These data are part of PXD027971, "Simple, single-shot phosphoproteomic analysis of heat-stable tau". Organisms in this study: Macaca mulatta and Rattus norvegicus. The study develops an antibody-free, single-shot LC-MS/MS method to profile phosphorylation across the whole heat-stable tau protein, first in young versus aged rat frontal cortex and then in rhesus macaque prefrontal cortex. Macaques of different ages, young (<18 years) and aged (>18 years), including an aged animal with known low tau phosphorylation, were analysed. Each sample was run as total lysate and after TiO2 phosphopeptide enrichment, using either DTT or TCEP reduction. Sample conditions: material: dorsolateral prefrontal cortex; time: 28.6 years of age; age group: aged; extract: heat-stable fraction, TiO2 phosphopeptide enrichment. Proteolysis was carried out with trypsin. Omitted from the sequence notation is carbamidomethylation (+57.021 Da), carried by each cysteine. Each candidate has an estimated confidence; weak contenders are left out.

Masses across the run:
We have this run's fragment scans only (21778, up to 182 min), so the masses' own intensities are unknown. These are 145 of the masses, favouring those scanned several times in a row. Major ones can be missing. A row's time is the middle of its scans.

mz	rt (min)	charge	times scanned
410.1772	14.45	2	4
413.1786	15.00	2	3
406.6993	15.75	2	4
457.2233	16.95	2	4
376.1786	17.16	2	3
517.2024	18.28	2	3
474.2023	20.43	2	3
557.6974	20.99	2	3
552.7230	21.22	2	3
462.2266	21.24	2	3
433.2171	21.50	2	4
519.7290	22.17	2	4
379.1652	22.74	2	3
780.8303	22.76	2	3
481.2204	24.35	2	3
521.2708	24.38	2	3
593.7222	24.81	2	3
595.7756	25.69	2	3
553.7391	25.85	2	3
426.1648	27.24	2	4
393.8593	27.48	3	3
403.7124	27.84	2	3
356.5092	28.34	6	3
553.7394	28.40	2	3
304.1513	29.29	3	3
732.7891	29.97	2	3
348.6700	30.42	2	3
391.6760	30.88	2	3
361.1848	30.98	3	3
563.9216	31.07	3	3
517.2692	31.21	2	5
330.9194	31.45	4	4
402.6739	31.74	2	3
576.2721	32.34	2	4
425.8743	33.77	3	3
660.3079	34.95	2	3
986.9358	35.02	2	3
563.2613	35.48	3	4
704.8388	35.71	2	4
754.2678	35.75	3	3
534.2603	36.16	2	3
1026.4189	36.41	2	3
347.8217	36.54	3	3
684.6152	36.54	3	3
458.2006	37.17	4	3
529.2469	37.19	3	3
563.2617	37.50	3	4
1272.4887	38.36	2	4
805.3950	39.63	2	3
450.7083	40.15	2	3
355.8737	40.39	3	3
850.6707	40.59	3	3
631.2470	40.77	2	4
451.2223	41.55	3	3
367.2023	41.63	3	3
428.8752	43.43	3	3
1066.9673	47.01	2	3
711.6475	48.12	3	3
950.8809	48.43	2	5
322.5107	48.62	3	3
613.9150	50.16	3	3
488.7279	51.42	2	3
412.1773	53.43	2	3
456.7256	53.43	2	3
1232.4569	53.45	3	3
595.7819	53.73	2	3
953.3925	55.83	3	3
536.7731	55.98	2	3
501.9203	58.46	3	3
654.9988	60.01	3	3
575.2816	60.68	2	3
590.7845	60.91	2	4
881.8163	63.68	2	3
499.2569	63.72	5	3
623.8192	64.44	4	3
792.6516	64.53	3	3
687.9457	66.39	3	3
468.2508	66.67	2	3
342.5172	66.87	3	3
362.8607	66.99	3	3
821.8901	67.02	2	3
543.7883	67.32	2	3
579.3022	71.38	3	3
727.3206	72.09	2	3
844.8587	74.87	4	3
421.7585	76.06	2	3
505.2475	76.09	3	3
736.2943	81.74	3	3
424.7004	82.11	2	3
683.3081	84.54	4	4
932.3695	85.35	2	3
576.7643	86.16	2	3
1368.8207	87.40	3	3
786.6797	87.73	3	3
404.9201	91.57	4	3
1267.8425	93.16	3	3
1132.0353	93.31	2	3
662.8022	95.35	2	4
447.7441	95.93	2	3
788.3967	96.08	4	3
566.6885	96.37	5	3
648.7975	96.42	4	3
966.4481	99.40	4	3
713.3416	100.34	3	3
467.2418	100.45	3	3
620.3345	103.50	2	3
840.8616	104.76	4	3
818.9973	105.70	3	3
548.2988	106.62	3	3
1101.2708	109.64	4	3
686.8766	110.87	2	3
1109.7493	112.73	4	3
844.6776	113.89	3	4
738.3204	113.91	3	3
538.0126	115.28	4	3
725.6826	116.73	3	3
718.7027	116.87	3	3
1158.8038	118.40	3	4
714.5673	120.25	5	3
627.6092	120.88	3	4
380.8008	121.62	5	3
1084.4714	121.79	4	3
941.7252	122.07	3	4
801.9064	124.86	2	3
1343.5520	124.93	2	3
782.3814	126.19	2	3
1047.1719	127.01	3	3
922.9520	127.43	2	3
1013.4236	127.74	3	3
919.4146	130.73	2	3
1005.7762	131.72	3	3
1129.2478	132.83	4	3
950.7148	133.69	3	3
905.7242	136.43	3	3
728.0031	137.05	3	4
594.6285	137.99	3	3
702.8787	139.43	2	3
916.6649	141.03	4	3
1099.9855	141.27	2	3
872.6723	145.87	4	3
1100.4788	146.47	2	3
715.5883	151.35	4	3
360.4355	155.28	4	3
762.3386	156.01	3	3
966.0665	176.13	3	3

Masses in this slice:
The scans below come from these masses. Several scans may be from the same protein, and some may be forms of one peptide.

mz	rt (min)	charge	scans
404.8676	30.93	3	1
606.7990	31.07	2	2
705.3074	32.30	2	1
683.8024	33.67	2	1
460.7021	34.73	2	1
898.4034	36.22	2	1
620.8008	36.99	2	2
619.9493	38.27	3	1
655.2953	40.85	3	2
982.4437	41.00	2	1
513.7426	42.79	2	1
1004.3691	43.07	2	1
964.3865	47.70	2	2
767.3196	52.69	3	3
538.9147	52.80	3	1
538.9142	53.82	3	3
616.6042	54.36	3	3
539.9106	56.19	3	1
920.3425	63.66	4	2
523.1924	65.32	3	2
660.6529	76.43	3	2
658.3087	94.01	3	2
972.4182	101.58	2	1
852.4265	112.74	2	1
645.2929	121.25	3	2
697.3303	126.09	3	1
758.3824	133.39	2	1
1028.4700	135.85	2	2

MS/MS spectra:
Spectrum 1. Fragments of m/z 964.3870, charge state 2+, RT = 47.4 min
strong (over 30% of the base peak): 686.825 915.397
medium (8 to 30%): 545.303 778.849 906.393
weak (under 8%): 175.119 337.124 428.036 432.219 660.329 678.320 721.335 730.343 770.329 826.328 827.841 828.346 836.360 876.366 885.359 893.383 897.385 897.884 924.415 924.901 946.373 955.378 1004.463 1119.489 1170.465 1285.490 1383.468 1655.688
Likeliest peptide: GTDDS(ph)PRDSQEDLQER
Chance of being right: 0.99
Marked peaks: y1 175.119, y3 432.219, y4 545.303, y5 660.329, y11 2+ 686.825, y12-H3PO4 2+ 721.335, y12 2+ 770.329, y13-H3PO4 2+ 778.849, b8-H3PO4 826.328, y13 2+ 827.841, b15-H3PO4 2+ 828.346, y14-H3PO4 2+ 836.360, y14 2+ 885.359, p-H3PO4 2+ 915.397, p-H2O 2+ 955.378, y8 1004.463, y9 1119.489, b11-H3PO4 1170.465, b12-H3PO4 1285.490, b12 1383.468, b15-H3PO4 1655.688

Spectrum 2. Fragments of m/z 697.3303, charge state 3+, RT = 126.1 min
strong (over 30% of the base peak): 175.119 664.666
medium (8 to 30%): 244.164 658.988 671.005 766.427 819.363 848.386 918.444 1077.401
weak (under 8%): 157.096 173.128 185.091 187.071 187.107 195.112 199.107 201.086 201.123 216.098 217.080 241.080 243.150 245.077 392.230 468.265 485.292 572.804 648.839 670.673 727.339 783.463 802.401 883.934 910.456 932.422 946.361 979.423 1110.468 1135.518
Likeliest peptide: RS(ph)YVSSGEMMVGGLAPGRR
Chance of being right: 0.90
Runners-up: RSYVS(ph)SGEMMVGGLAPGRR, probability 0.05
Marked peaks, taking the likeliest candidate: int(VG) 157.096, y1 175.119, int(GE) 187.071, int(VS) 187.107, y4 2+ 243.150, y8 2+ 392.230, y4-NH3 468.265, y4 485.292, y11 2+ 572.804, p-H3PO4 3+ 664.666, y8-NH3 766.427, y16 2+ 802.401, b8-H3PO4 848.386, y17 2+ 883.934, y18-H3PO4 2+ 918.444, b8 946.361, b9-H3PO4 979.423, b9 1077.401, b10-H3PO4 1110.468

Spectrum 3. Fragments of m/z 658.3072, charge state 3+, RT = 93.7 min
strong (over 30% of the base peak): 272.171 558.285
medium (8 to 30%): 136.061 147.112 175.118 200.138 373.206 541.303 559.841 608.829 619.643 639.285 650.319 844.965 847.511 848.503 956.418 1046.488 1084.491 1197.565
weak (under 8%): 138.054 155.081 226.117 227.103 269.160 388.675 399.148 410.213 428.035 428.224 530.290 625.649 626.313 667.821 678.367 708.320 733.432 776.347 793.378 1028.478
Likeliest peptide: KGESGVPGEDAGLHLSS(ph)PR
Chance of being right: 0.85
Runners-up: KGESGVPGEDAGLHLS(ph)SPR, probability 0.05
Marked peaks, taking the likeliest candidate: int(PG) 155.081, y1 175.118, y2 272.171, y6 2+ 388.675, int(PGED) 399.148, y4-H3PO4 428.224, a6 530.290, y5-H3PO4 541.303, b6 558.285, p-H3PO4 3+ 625.649, y5 639.285, b14 2+ 667.821, y6-H3PO4 678.367, y13 2+ 708.320, y6 776.347, b10 956.418, b12 1084.491, b13 1197.565

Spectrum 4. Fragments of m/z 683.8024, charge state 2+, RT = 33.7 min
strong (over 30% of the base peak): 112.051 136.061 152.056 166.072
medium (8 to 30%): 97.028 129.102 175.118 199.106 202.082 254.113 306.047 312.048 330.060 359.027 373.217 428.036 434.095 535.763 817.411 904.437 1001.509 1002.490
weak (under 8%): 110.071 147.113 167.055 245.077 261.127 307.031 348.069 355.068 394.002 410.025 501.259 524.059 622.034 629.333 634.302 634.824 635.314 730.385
Likeliest peptide: TPS(ph)PSSTQQPTR
Chance of being right: 0.99
Marked peaks: y1 175.118, b2 199.106, y3 373.217, y9 2+ 501.259, y10-H3PO4 2+ 535.763, y5 629.333, p-H3PO4 2+ 634.824, y6 730.385, y7 817.411, y8 904.437, y9 1001.509

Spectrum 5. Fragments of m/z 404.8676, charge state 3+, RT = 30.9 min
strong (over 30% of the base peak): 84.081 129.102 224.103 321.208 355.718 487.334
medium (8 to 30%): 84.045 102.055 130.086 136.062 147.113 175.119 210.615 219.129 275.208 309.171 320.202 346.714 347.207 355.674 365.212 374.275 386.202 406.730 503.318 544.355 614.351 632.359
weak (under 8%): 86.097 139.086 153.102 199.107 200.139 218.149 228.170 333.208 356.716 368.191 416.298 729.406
Likeliest peptide: KSST(ph)PEEVKK
Chance of being right: 0.85
Runners-up: KSS(ph)TPEEVKK, probability 0.05
Marked peaks, taking the likeliest candidate: imm(E-H2O) 84.045, imm(K-NH3) 84.081, imm(E) 102.055, y1-H2O 129.102, y1-NH3 130.086, y1 147.113, b2-NH3 199.107, y2 275.208, y6 2+ 365.212, y3 374.275, b4-H3PO4 386.202, y7-H3PO4 2+ 406.730, y4 503.318, y5-H2O 614.351, y5 632.359, y6 729.406

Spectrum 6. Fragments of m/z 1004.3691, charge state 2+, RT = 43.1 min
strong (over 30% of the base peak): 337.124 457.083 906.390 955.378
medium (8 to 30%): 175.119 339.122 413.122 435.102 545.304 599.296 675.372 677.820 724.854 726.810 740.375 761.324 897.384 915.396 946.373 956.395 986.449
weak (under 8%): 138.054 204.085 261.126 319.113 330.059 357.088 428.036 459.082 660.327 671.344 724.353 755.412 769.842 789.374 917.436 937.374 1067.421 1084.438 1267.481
Against scan 1, this peptide measures about 79.96 Da heavier. The peaks in common include that scan's y1, y4 and y5. Moved by the same mass, divided by the ion's charge: scan 1's y8 to 1084.438, y11 2+ to 726.810.
Likeliest peptide: GTDDS(ph)PRDS(ph)QEDLQER
Chance of being right: 0.98
Marked peaks: y1 175.119, y4 545.304, y5 660.327, y11-H3PO4 2+ 677.820, y11 2+ 726.810, y12-H3PO4 2+ 761.324, y6 789.374, y7 917.436, p-H3PO4 2+ 955.378, y8-H3PO4 986.449, y8 1084.438

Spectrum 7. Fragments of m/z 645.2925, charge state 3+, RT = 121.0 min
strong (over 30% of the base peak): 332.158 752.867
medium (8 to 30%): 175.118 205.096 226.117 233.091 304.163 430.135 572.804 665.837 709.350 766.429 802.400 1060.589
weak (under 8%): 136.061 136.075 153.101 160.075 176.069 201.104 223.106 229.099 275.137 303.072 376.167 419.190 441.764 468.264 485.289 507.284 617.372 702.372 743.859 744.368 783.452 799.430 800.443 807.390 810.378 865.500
Relative to scan 2, the neutral mass is about 156.11 Da lighter. The peaks in common include scan 2's y1, y4, y11 2+ and y16 2+.
Likeliest peptide: S(ph)YVSSGEMMVGGLAPGRR
Chance of being right: 0.99
Marked peaks: imm(Y) 136.075, y1 175.118, int(APG) 226.117, b2-H3PO4 233.091, a2 303.072, b3-H3PO4 332.158, b4-H3PO4 419.190, b3 430.135, y9 2+ 441.764, y4-NH3 468.264, y4 485.289, y10 2+ 507.284, y11 2+ 572.804, y13 2+ 665.837, y14 2+ 709.350, y15-H2O 2+ 743.859, y15-H2O 2+ iso1 744.368, y15 2+ 752.867, y8-NH3 766.429, y8 783.452, y16 2+ 802.400, y9-NH3 865.500

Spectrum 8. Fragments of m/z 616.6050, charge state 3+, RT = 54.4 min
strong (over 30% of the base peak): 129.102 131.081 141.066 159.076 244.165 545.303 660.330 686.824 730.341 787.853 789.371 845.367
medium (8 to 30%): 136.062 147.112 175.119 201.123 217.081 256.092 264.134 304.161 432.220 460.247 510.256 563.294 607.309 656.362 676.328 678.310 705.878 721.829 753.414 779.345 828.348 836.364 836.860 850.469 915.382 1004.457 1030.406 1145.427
Relative to scan 1, this peptide measures about 79.97 Da lighter. The peaks in common include that scan's y1, y3, y4, y5, y8 and y11 2+. Moved by the same mass, divided by the ion's charge: scan 1's y12 2+ to 730.341, y13 2+ to 787.853, y14 2+ to 845.367.
Likeliest peptide: GTDDSPRDSQEDLQER
Chance of being right: 0.99
Marked peaks: a2 131.081, b2-H2O 141.066, b2 159.076, y1 175.119, int(TD) 217.081, b3-H2O 256.092, y2 304.161, y3 432.220, y4 545.303, y5 660.330, y11-NH3 2+ 678.310, y11 2+ 686.824, y12-NH3 2+ 721.829, y12 2+ 730.341, y13-NH3 2+ 779.345, y13 2+ 787.853, y6 789.371, b15-H2O 2+ 828.348, y14-H2O 2+ 836.364, y14-NH3 2+ 836.860, y14 2+ 845.367, y8 1004.457

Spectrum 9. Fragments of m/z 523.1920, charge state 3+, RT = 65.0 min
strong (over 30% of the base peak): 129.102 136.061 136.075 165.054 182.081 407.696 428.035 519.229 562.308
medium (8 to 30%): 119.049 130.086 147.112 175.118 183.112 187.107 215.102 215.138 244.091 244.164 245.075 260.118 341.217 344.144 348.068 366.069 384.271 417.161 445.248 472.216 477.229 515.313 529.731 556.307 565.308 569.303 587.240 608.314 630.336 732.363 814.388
Likeliest peptide: RKVMDS(ph)DEDDDY
Chance of being right: 0.99
Marked peaks: imm(Y) 136.075, y1 182.081, b3 384.271, b7-H3PO4 2+ 407.696, b8-H3PO4 2+ 472.216, b4 515.313, b9-H3PO4 2+ 529.731, b10-H3PO4 2+ 587.240, b5 630.336, b7-H3PO4 814.388

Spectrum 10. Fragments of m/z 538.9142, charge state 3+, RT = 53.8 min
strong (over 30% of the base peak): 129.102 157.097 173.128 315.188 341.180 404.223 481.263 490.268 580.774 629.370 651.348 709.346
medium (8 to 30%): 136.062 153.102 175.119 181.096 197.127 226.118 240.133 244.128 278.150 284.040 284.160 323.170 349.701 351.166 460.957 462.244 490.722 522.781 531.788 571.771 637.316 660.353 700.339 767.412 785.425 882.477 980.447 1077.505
Likeliest peptide: VGSLT(ph)PPSS(ph)PKTQR
Chance of being right: 0.95
Marked peaks: a2 129.102, b2 157.097, y1 175.119, b3-H2O 226.118, b3 244.128, y5 2+ 315.188, y6-H3PO4 2+ 349.701, y3 404.223, y9-H3PO4 2+ 490.268, y10-H3PO4 2+ 580.774, y5 629.370, y11-H3PO4 2+ 637.316, y13-H3PO4 2+ 709.346, y7-H3PO4 785.425, y8-H3PO4 882.477, y8 980.447, y9 1077.505

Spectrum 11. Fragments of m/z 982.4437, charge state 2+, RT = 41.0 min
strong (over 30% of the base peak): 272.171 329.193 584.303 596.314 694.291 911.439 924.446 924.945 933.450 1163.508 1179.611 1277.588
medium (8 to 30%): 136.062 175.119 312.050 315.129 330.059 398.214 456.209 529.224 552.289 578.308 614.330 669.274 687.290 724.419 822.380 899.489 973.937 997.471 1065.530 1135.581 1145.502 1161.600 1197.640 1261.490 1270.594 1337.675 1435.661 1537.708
Likeliest peptide: VGEQDSAPTQEKPTS(ph)PGR
Chance of being right: 0.90
Marked peaks: y1 175.119, int(GEQ) 315.129, y3 329.193, y4-H3PO4 398.214, int(PTQE) 456.209, b5 529.224, int(PTQEK) 584.303, y6-H3PO4 596.314, b7-H2O 669.274, b7 687.290, y6 694.291, y7 822.380, p-H3PO4 2+ 933.450, p-NH3 2+ 973.937, y10-NH3 1163.508, y11-H3PO4 1179.611, b12 1270.594, y11 1277.588, y13-H3PO4 1337.675, y13 1435.661, b15-H3PO4 1537.708

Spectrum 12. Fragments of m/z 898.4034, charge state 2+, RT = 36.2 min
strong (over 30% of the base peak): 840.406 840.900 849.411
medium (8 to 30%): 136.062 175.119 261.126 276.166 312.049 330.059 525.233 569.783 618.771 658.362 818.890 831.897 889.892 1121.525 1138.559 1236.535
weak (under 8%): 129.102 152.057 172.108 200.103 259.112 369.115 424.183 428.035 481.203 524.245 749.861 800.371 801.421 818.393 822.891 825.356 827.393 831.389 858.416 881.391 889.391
Likeliest peptide: QASATTPGQES(ph)PRETR
Chance of being right: 0.90
Marked peaks: a2 172.108, y1 175.119, b2 200.103, y2 276.166, y10-H3PO4 2+ 569.783, y10 2+ 618.771, y5 658.362, y14-H3PO4 2+ 749.861, y6 825.356, p-H3PO4 2+ 849.411, p-H2O 2+ 889.391, p-NH3 2+ 889.892, y10-H3PO4 1138.559, y10 1236.535

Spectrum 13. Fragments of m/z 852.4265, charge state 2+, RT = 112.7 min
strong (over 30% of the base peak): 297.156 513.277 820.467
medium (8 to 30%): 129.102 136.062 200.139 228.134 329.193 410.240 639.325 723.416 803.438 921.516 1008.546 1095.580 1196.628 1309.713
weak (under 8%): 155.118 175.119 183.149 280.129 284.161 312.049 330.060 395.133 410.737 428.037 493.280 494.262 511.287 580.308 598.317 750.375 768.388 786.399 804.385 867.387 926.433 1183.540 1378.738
Likeliest peptide: NLS(ph)LTSSTPPLPSPGR
Chance of being right: 0.99
Marked peaks: y1 175.119, a2 200.139, b2 228.134, b3-H3PO4 297.156, y3 329.193, b3 395.133, b4-H3PO4 410.240, y8 2+ 410.737, b5-H3PO4 511.287, y5 513.277, b6-H3PO4 598.317, y7 723.416, b8-H3PO4 786.399, p-H3PO4 2+ 803.438, y8 820.467, y9 921.516, y10 1008.546, y11 1095.580, y12 1196.628, y13 1309.713, y14-H3PO4 1378.738

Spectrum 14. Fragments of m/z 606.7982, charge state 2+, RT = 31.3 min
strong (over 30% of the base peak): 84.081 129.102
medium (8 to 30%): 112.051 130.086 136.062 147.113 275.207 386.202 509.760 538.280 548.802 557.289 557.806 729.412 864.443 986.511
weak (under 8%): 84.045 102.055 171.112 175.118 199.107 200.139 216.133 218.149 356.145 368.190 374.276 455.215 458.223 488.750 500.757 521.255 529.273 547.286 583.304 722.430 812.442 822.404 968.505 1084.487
Same neutral mass as scan 5, in a different charge state and at about the same time. Recurring here: scan 5's y1, y2, y3 and y6.
Likeliest peptide: KSST(ph)PEEVKK
Chance of being right: 0.90
Runners-up: KSS(ph)TPEEVKK, probability 0.05
Marked peaks, taking the likeliest candidate: imm(E-H2O) 84.045, imm(K-NH3) 84.081, imm(E) 102.055, y1-H2O 129.102, y1-NH3 130.086, y1 147.113, b2-NH3 199.107, b2 216.133, y2 275.207, int(PEE) 356.145, y3 374.276, b4-H3PO4 386.202, int(PEEV) 455.215, p-H3PO4 2+ 557.806, int(PEEVK) 583.304, y6 729.412, y7-H3PO4 812.442, b9-H3PO4 968.505, y9-H3PO4 986.511, y9 1084.487

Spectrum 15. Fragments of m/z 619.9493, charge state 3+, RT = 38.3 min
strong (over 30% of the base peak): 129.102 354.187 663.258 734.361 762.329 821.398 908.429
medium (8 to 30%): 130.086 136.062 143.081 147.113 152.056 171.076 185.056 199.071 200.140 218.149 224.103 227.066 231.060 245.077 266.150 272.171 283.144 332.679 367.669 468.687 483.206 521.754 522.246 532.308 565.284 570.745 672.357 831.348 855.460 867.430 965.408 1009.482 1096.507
Likeliest peptide: GRAS(ph)PGGVSTSSSDGKAEK
Chance of being right: 0.98
Marked peaks: y1-H2O 129.102, y1-NH3 130.086, y1 147.113, int(KA) 200.140, b7-H3PO4 2+ 283.144, b8-H3PO4 2+ 332.679, b4-H3PO4 354.187, y5 532.308, b7-H3PO4 565.284, b7 663.258, y7 734.361, b8 762.329, y8 821.398, b9-H2O 831.348, y9 908.429, y10 1009.482, y11 1096.507

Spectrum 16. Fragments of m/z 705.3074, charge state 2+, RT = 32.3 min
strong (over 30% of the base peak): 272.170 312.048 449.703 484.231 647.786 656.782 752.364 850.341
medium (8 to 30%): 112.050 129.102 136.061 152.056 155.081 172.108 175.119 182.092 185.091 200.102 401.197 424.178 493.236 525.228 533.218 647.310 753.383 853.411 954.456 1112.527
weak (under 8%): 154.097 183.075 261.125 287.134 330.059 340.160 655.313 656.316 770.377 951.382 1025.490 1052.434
Compared with scan 12, the neutral mass is about 386.19 Da lighter. The peaks in common include that scan's b2 and y1. Moved by the same mass: scan 12's y5 to 272.170 (y2 here), y10 to 850.341 (y7 here).
Likeliest peptide: QASATTPGQES(ph)PR
Chance of being right: 0.99
Marked peaks: a2 172.108, y1 175.119, b2-H2O 182.092, b2-NH3 183.075, b2 200.102, y2 272.170, b3 287.134, b4-H2O 340.160, y6-H3PO4 655.313, p-H3PO4 2+ 656.316, y7-H3PO4 752.364, y7 850.341, y8-H3PO4 853.411, y8 951.382, y9-H3PO4 954.456, y10-H3PO4 1025.490, y9 1052.434, y11-H3PO4 1112.527

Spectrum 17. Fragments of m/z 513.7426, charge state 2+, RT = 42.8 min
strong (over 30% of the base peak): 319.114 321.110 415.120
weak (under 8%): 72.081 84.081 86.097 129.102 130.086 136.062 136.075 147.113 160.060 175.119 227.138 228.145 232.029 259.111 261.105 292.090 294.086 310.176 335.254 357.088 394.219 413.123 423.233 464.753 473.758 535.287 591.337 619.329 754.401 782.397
Likeliest peptide: RAPS(ph)PGAYK
Chance of being right: 0.90
Marked peaks: imm(K-NH3) 84.081, y1-H2O 129.102, y1-NH3 130.086, imm(Y) 136.075, y1 147.113, b2 228.145, y2 310.176, b4-H3PO4 394.219, p-H3PO4 2+ 464.753, y5 535.287, b7-H3PO4 619.329, b8-H3PO4 782.397

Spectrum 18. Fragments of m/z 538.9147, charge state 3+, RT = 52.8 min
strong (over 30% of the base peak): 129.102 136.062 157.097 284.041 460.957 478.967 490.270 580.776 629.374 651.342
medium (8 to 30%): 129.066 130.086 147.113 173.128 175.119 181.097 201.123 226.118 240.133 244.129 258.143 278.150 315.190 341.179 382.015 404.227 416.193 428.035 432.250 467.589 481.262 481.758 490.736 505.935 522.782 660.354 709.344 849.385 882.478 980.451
Same precursor as scan 10. Shared peaks include that scan's b2, b3, y1, y3, y5, y5 2+ and y8.
Likeliest peptide: VGSLT(ph)PPSS(ph)PKTQR
Chance of being right: 0.80
Runners-up: VGSLT(ph)PPS(ph)SPKTQR, probability 0.15
Marked peaks, taking the likeliest candidate: a2 129.102, b2 157.097, int(SL-CO) 173.128, y1 175.119, int(SL) 201.123, b3-H2O 226.118, int(GSL-H2O) 240.133, b3 244.129, int(GSL) 258.143, y5 2+ 315.190, y3 404.227, y9-H3PO4 2+ 490.270, y8 2+ 490.736, y10-H3PO4 2+ 580.776, y5 629.374, y13-H3PO4 2+ 709.344, y8-H3PO4 882.478, y8 980.451

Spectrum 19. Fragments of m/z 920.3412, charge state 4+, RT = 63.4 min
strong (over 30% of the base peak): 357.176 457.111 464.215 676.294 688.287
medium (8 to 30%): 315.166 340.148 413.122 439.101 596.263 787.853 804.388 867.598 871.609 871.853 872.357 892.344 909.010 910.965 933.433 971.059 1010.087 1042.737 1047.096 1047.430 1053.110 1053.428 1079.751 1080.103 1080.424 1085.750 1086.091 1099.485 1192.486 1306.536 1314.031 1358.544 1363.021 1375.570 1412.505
Likeliest peptide: NLESEGKPEDEGS(ph)T(ph)EDEAKS(ph)DEEEKPDMEGK
Chance of being right: 0.75
Marked peaks: y3-H2O 315.166, b3-NH3 340.148, b3 357.176, y4 464.215, y10 2+ 596.263, y6 676.294, y12-H3PO4 2+ 688.287, y14-H3PO4 2+ 787.853, y7 804.388, y8 933.433, b10 1099.485, y11 1306.536, y12-H3PO4 1375.570

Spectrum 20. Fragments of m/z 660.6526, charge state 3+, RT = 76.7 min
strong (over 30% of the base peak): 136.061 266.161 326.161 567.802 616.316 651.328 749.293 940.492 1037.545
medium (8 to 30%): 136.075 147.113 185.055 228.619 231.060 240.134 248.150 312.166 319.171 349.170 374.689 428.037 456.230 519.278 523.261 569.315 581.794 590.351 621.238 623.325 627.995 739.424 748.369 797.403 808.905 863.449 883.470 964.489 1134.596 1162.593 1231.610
Likeliest peptide: (ac)-AS(ph)PSRQPPPGGSGLLHGSR
Chance of being right: 0.75
Runners-up: (ac)-ASPS(ph)RQPPPGGSGLLHGSR, probability 0.20
Marked peaks, taking the likeliest candidate: y4 2+ 228.619, y3 319.171, b6-H3PO4 2+ 326.161, b7-H3PO4 2+ 374.689, y4 456.230, y11 2+ 519.278, b5-H3PO4 523.261, y12 2+ 567.802, y5 569.315, b5 621.238, p-H3PO4 3+ 627.995, y7 739.424, b7-H3PO4 748.369, b6 749.293, y9 883.470, y10 940.492, y11 1037.545, y12 1134.596

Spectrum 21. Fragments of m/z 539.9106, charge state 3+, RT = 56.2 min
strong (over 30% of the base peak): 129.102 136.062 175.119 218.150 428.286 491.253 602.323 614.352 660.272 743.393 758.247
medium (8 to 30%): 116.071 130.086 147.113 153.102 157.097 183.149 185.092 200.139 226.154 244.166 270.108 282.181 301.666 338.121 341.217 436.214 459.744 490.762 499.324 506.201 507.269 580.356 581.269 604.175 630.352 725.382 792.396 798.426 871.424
Likeliest peptide: ETSHS(ph)PGVEDAPIAK
Chance of being right: 0.55
Runners-up: ETS(ph)HSPGVEDAPIAK, probability 0.25; ET(ph)SHSPGVEDAPIAK, probability 0.10
Marked peaks, taking the likeliest candidate: y1-H2O 129.102, y1-NH3 130.086, y1 147.113, y2-H2O 200.139, y2 218.150, int(API) 282.181, y4 428.286, y5 499.324, b5-H2O 604.175, y6 614.352, y7-H2O 725.382, y7 743.393, b7-H2O 758.247

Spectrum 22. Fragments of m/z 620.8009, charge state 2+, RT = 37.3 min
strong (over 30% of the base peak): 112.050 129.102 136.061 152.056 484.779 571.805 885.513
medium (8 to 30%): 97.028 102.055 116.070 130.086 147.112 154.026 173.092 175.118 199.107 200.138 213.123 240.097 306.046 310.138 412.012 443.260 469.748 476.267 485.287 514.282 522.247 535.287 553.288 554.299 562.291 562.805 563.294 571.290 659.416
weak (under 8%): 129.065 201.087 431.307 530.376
Likeliest peptide: SST(ph)PEEVKKR
Chance of being right: 0.90
Runners-up: S(ph)STPEEVKKR, probability 0.05
Marked peaks, taking the likeliest candidate: imm(E) 102.055, y1 175.118, y3 431.307, y7 2+ 443.260, y8-H3PO4 2+ 484.779, y4 530.376, p-H3PO4 2+ 571.805, y5 659.416, y7 885.513

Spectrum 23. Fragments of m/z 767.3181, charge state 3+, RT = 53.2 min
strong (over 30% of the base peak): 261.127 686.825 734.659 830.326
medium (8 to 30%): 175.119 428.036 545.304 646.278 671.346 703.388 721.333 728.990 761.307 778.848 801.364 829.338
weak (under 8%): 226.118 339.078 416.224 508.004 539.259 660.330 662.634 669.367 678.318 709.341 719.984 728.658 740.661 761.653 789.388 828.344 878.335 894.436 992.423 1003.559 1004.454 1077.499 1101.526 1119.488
Against scan 6, the neutral mass is about 292.21 Da heavier. Shared peaks include scan 6's y1, y4 and y5.
Likeliest peptide: TDRGTDDS(ph)PRDSQEDLQER
Chance of being right: 0.99
Marked peaks: y1 175.119, y4 545.304, b6 646.278, y5 660.330, y11-NH3 2+ 678.318, y11 2+ 686.825, y12-H3PO4 2+ 721.333, p-H3PO4 3+ 734.659, b7 761.307, y13-H3PO4 2+ 778.848, b15-H3PO4 2+ 829.338, b8-H3PO4 830.326, y8 1004.454, y9 1119.488

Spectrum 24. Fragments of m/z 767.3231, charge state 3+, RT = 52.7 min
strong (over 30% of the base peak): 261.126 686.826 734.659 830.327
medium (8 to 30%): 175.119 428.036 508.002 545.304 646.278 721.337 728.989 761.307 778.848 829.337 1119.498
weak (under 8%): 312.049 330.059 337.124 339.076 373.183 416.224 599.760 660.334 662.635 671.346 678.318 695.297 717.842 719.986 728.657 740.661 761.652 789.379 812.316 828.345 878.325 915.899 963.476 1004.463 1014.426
The same precursor as scan 23. Shared peaks include that scan's b6, b7, y1, y4, y5, y8, y9 and y11 2+.
Likeliest peptide: TDRGTDDS(ph)PRDSQEDLQER
Chance of being right: 0.99
Marked peaks: y1 175.119, b3 373.183, y4 545.304, b11-H3PO4 2+ 599.760, b6 646.278, y5 660.334, y11-NH3 2+ 678.318, y11 2+ 686.826, y17 3+ 695.297, y12-H3PO4 2+ 721.337, p-H3PO4 3+ 734.659, b7 761.307, y13-H3PO4 2+ 778.848, y6 789.379, b15-H3PO4 2+ 829.337, b8-H3PO4 830.327, b15 2+ 878.325, y8 1004.463, b18-H3PO4 2+ 1014.426, y9 1119.498

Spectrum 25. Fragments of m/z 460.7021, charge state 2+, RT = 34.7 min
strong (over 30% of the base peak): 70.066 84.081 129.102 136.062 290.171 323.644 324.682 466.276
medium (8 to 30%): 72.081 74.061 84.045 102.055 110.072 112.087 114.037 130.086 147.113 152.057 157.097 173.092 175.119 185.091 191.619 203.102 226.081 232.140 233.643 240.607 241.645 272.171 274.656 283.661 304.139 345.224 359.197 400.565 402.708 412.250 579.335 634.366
Likeliest peptide: SSS(ph)PHLGR
Chance of being right: 0.85
Marked peaks: imm(P) 70.066, imm(H) 110.072, imm(R-NH3) 112.087, y1 175.119, y2 232.140, y4 2+ 241.645, y5 2+ 290.171, y6-H3PO4 2+ 324.682, y3 345.224, y5 579.335

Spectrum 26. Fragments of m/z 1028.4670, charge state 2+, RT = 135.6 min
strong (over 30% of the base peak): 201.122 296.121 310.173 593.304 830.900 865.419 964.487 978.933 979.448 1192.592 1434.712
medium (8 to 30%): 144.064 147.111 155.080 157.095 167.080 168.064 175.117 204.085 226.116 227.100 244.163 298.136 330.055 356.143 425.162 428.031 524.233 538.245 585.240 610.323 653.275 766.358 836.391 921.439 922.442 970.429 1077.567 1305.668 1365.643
Likeliest peptide: DIS(ph)PEEIDLKNEPWYK
Chance of being right: 0.99
Marked peaks: y1 147.111, a2 201.122, int(PE) 227.100, b3-H3PO4 298.136, y2 310.173, int(PEE) 356.143, b5-H3PO4 524.233, y4 593.304, b6-H3PO4 653.275, b7-H3PO4 766.358, y13 2+ 830.900, y6 836.391, y14-H3PO4 2+ 865.419, y7 964.487, y8 1077.567, y9 1192.592, y10 1305.668, b12-H3PO4 1365.643, y11 1434.712

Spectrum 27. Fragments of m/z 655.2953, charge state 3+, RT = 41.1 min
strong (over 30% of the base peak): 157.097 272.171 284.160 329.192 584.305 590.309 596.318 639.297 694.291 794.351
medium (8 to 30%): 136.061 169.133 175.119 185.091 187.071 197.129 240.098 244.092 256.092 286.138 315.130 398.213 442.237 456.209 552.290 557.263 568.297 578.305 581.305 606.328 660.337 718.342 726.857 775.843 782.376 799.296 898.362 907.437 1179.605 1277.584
The same neutral mass as scan 11, at another charge and at about the same time. Recurring here: that scan's y1, y3, y6 and y11.
Likeliest peptide: VGEQDSAPTQEKPTS(ph)PGR
Chance of being right: 0.98
Marked peaks: b2 157.097, y1 175.119, int(GE) 187.071, int(QD) 244.092, b3 286.138, int(GEQ) 315.130, y3 329.192, y4-H3PO4 398.213, int(PTQE) 456.209, int(PTQEK) 584.305, y11-H3PO4 2+ 590.309, y6-H3PO4 596.318, y11 2+ 639.297, y6 694.291, y14-H3PO4 2+ 726.857, y14 2+ 775.843, y11-H3PO4 1179.605, y11 1277.584

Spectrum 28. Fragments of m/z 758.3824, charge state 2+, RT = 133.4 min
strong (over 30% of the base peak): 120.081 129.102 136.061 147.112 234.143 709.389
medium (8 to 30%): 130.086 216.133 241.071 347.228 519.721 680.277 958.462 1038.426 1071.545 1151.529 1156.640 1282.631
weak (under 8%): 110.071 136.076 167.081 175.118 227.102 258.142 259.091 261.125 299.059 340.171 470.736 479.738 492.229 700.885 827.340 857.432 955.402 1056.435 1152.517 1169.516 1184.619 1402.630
Likeliest peptide: RNS(ph)ELFQTLISK
Chance of being right: 0.99
Marked peaks: imm(F) 120.081, y1-H2O 129.102, y1-NH3 130.086, y1 147.112, y2-H2O 216.133, y2 234.143, b3-H3PO4 340.171, y3 347.228, b8-H3PO4 2+ 479.738, b8-H2O 2+ 519.721, b5 680.277, p-H3PO4 2+ 709.389, b6 827.340, b7-H3PO4 857.432, b7 955.402, b8-H3PO4 958.462, b8-H2O 1038.426, b8 1056.435, b9-H3PO4 1071.545, b9-H2O 1151.529, b9-NH3 1152.517, b9 1169.516, b10-H3PO4 1184.619, b10 1282.631

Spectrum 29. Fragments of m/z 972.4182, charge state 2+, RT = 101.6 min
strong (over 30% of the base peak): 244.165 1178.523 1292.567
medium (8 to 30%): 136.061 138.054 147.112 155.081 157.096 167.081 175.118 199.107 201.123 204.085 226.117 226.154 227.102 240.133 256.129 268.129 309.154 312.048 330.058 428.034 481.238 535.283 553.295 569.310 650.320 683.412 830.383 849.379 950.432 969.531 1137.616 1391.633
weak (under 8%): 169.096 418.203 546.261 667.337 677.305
Likeliest peptide: SVS(ph)PTVNPMTTAMQNER as its M+1 isotope
Chance of being right: 0.60
Runners-up: S(ph)VSPTVNPMTTAMQNER as its M+1 isotope, probability 0.40
Marked peaks, taking the likeliest candidate: b2-H2O 169.096, y1 175.118, int(PT) 199.107, int(TV) 201.123, b3-H3PO4 256.129, y3 418.203, y4 546.261, b6-H3PO4 553.295, b7-H3PO4 667.337, y5 677.305, y7 849.379, y8 950.432, y10 1178.523, y11 1292.567, y12 1391.633

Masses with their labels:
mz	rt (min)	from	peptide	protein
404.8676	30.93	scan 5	KSST(ph)PEEVKK (site uncertain)	CFL1
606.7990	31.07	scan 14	KSST(ph)PEEVKK (site uncertain)	CFL1
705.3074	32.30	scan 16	QASATTPGQES(ph)PR	Zinc finger piccolo-type domain-containing protein (G7MIM0)
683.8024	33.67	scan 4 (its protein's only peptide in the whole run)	TPS(ph)PSSTQQPTR	RBSN (rests on one peptide)
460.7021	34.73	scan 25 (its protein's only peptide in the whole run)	SSS(ph)PHLGR	TTBK2 (rests on one peptide)
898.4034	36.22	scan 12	QASATTPGQES(ph)PRETR	Zinc finger piccolo-type domain-containing protein (G7MIM0)
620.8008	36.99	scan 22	SST(ph)PEEVKKR (site uncertain)	CFL1
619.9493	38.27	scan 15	GRAS(ph)PGGVSTSSSDGKAEK	ATN1
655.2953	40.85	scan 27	VGEQDSAPTQEKPTS(ph)PGR	SORBS1
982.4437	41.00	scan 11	VGEQDSAPTQEKPTS(ph)PGR	SORBS1
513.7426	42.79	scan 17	RAPS(ph)PGAYK	ATN1
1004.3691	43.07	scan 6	GTDDS(ph)PRDS(ph)QEDLQER	TCEAL5
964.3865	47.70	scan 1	GTDDS(ph)PRDSQEDLQER	TCEAL5
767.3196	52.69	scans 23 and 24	TDRGTDDS(ph)PRDSQEDLQER	TCEAL5
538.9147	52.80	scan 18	VGSLT(ph)PPSS(ph)PKTQR (site uncertain)	AAK1
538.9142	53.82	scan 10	VGSLT(ph)PPSS(ph)PKTQR	AAK1
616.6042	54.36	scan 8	GTDDSPRDSQEDLQER	TCEAL5
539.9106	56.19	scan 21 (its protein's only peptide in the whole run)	ETSHS(ph)PGVEDAPIAK (site uncertain)	LIM zinc-binding domain-containing protein (G7N6Y9) (rests on one peptide)
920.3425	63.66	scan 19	NLESEGKPEDEGS(ph)T(ph)EDEAKS(ph)DEEEKPDMEGK (uncertain)	TCEAL5, if the peptide is right
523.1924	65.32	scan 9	RKVMDS(ph)DEDDDY	PDCD5
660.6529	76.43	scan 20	(ac)-AS(ph)PSRQPPPGGSGLLHGSR (site uncertain)	LYSMD1
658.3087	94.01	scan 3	KGESGVPGEDAGLHLSS(ph)PR (site uncertain)	LYSMD1
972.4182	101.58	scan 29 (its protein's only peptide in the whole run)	SVS(ph)PTVNPMTTAMQNER as its M+1 isotope (site uncertain)	Bone morphogenetic protein receptor type-2 (G7N8P4) (rests on one peptide)
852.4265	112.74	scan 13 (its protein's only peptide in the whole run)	NLS(ph)LTSSTPPLPSPGR	WIPF1 (rests on one peptide)
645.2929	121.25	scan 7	S(ph)YVSSGEMMVGGLAPGRR	GFAP
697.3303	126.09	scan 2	RS(ph)YVSSGEMMVGGLAPGRR (site uncertain)	GFAP
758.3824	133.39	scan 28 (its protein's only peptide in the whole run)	RNS(ph)ELFQTLISK	BTB/POZ domain-containing protein KCTD8 (G7MSU3) (rests on one peptide)
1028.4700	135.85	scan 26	DIS(ph)PEEIDLKNEPWYK	SORBS1

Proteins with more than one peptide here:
- Scans 1, 6, 8, 23 and 24: 2 peptides of Transcription elongation factor A like 5 (TCEAL5, F6XD25). These scans cover residues 120-138 of its 206 residues. Scan 19 may belong here too.
- Scans 2 and 7: 2 peptides of Glial fibrillary acidic protein (GFAP, I2CYJ9). These scans cover residues 12-30 of its 432 residues.
- Scans 3 and 20: 2 peptides of LysM and putative peptidoglycan-binding domain-containing protein 1 (LYSMD1, H9Z8T1). These scans cover residues 2-20 and 178-196 of its 227 residues.
- Scans 5, 14 and 22: 2 peptides of Cofilin 1 (CFL1, A0A1D5RAM4). These scans cover residues 33-43 of its 177 residues.
- Scans 11, 26 and 27: 2 peptides of Sorbin and SH3 domain containing 1 (SORBS1, A0A5F8AKS6). These scans cover residues 213-230 and 431-446 of its 1404 residues.
- Scans 12 and 16: 2 peptides of Zinc finger piccolo-type domain-containing protein (EGK_11633, G7MIM0). These scans cover residues 70-85 of its 4131 residues.
- Scans 15 and 17: 2 peptides of Atrophin 1 (ATN1, F7G4Z0). These scans cover residues 31-49 and 633-641 of its 1243 residues.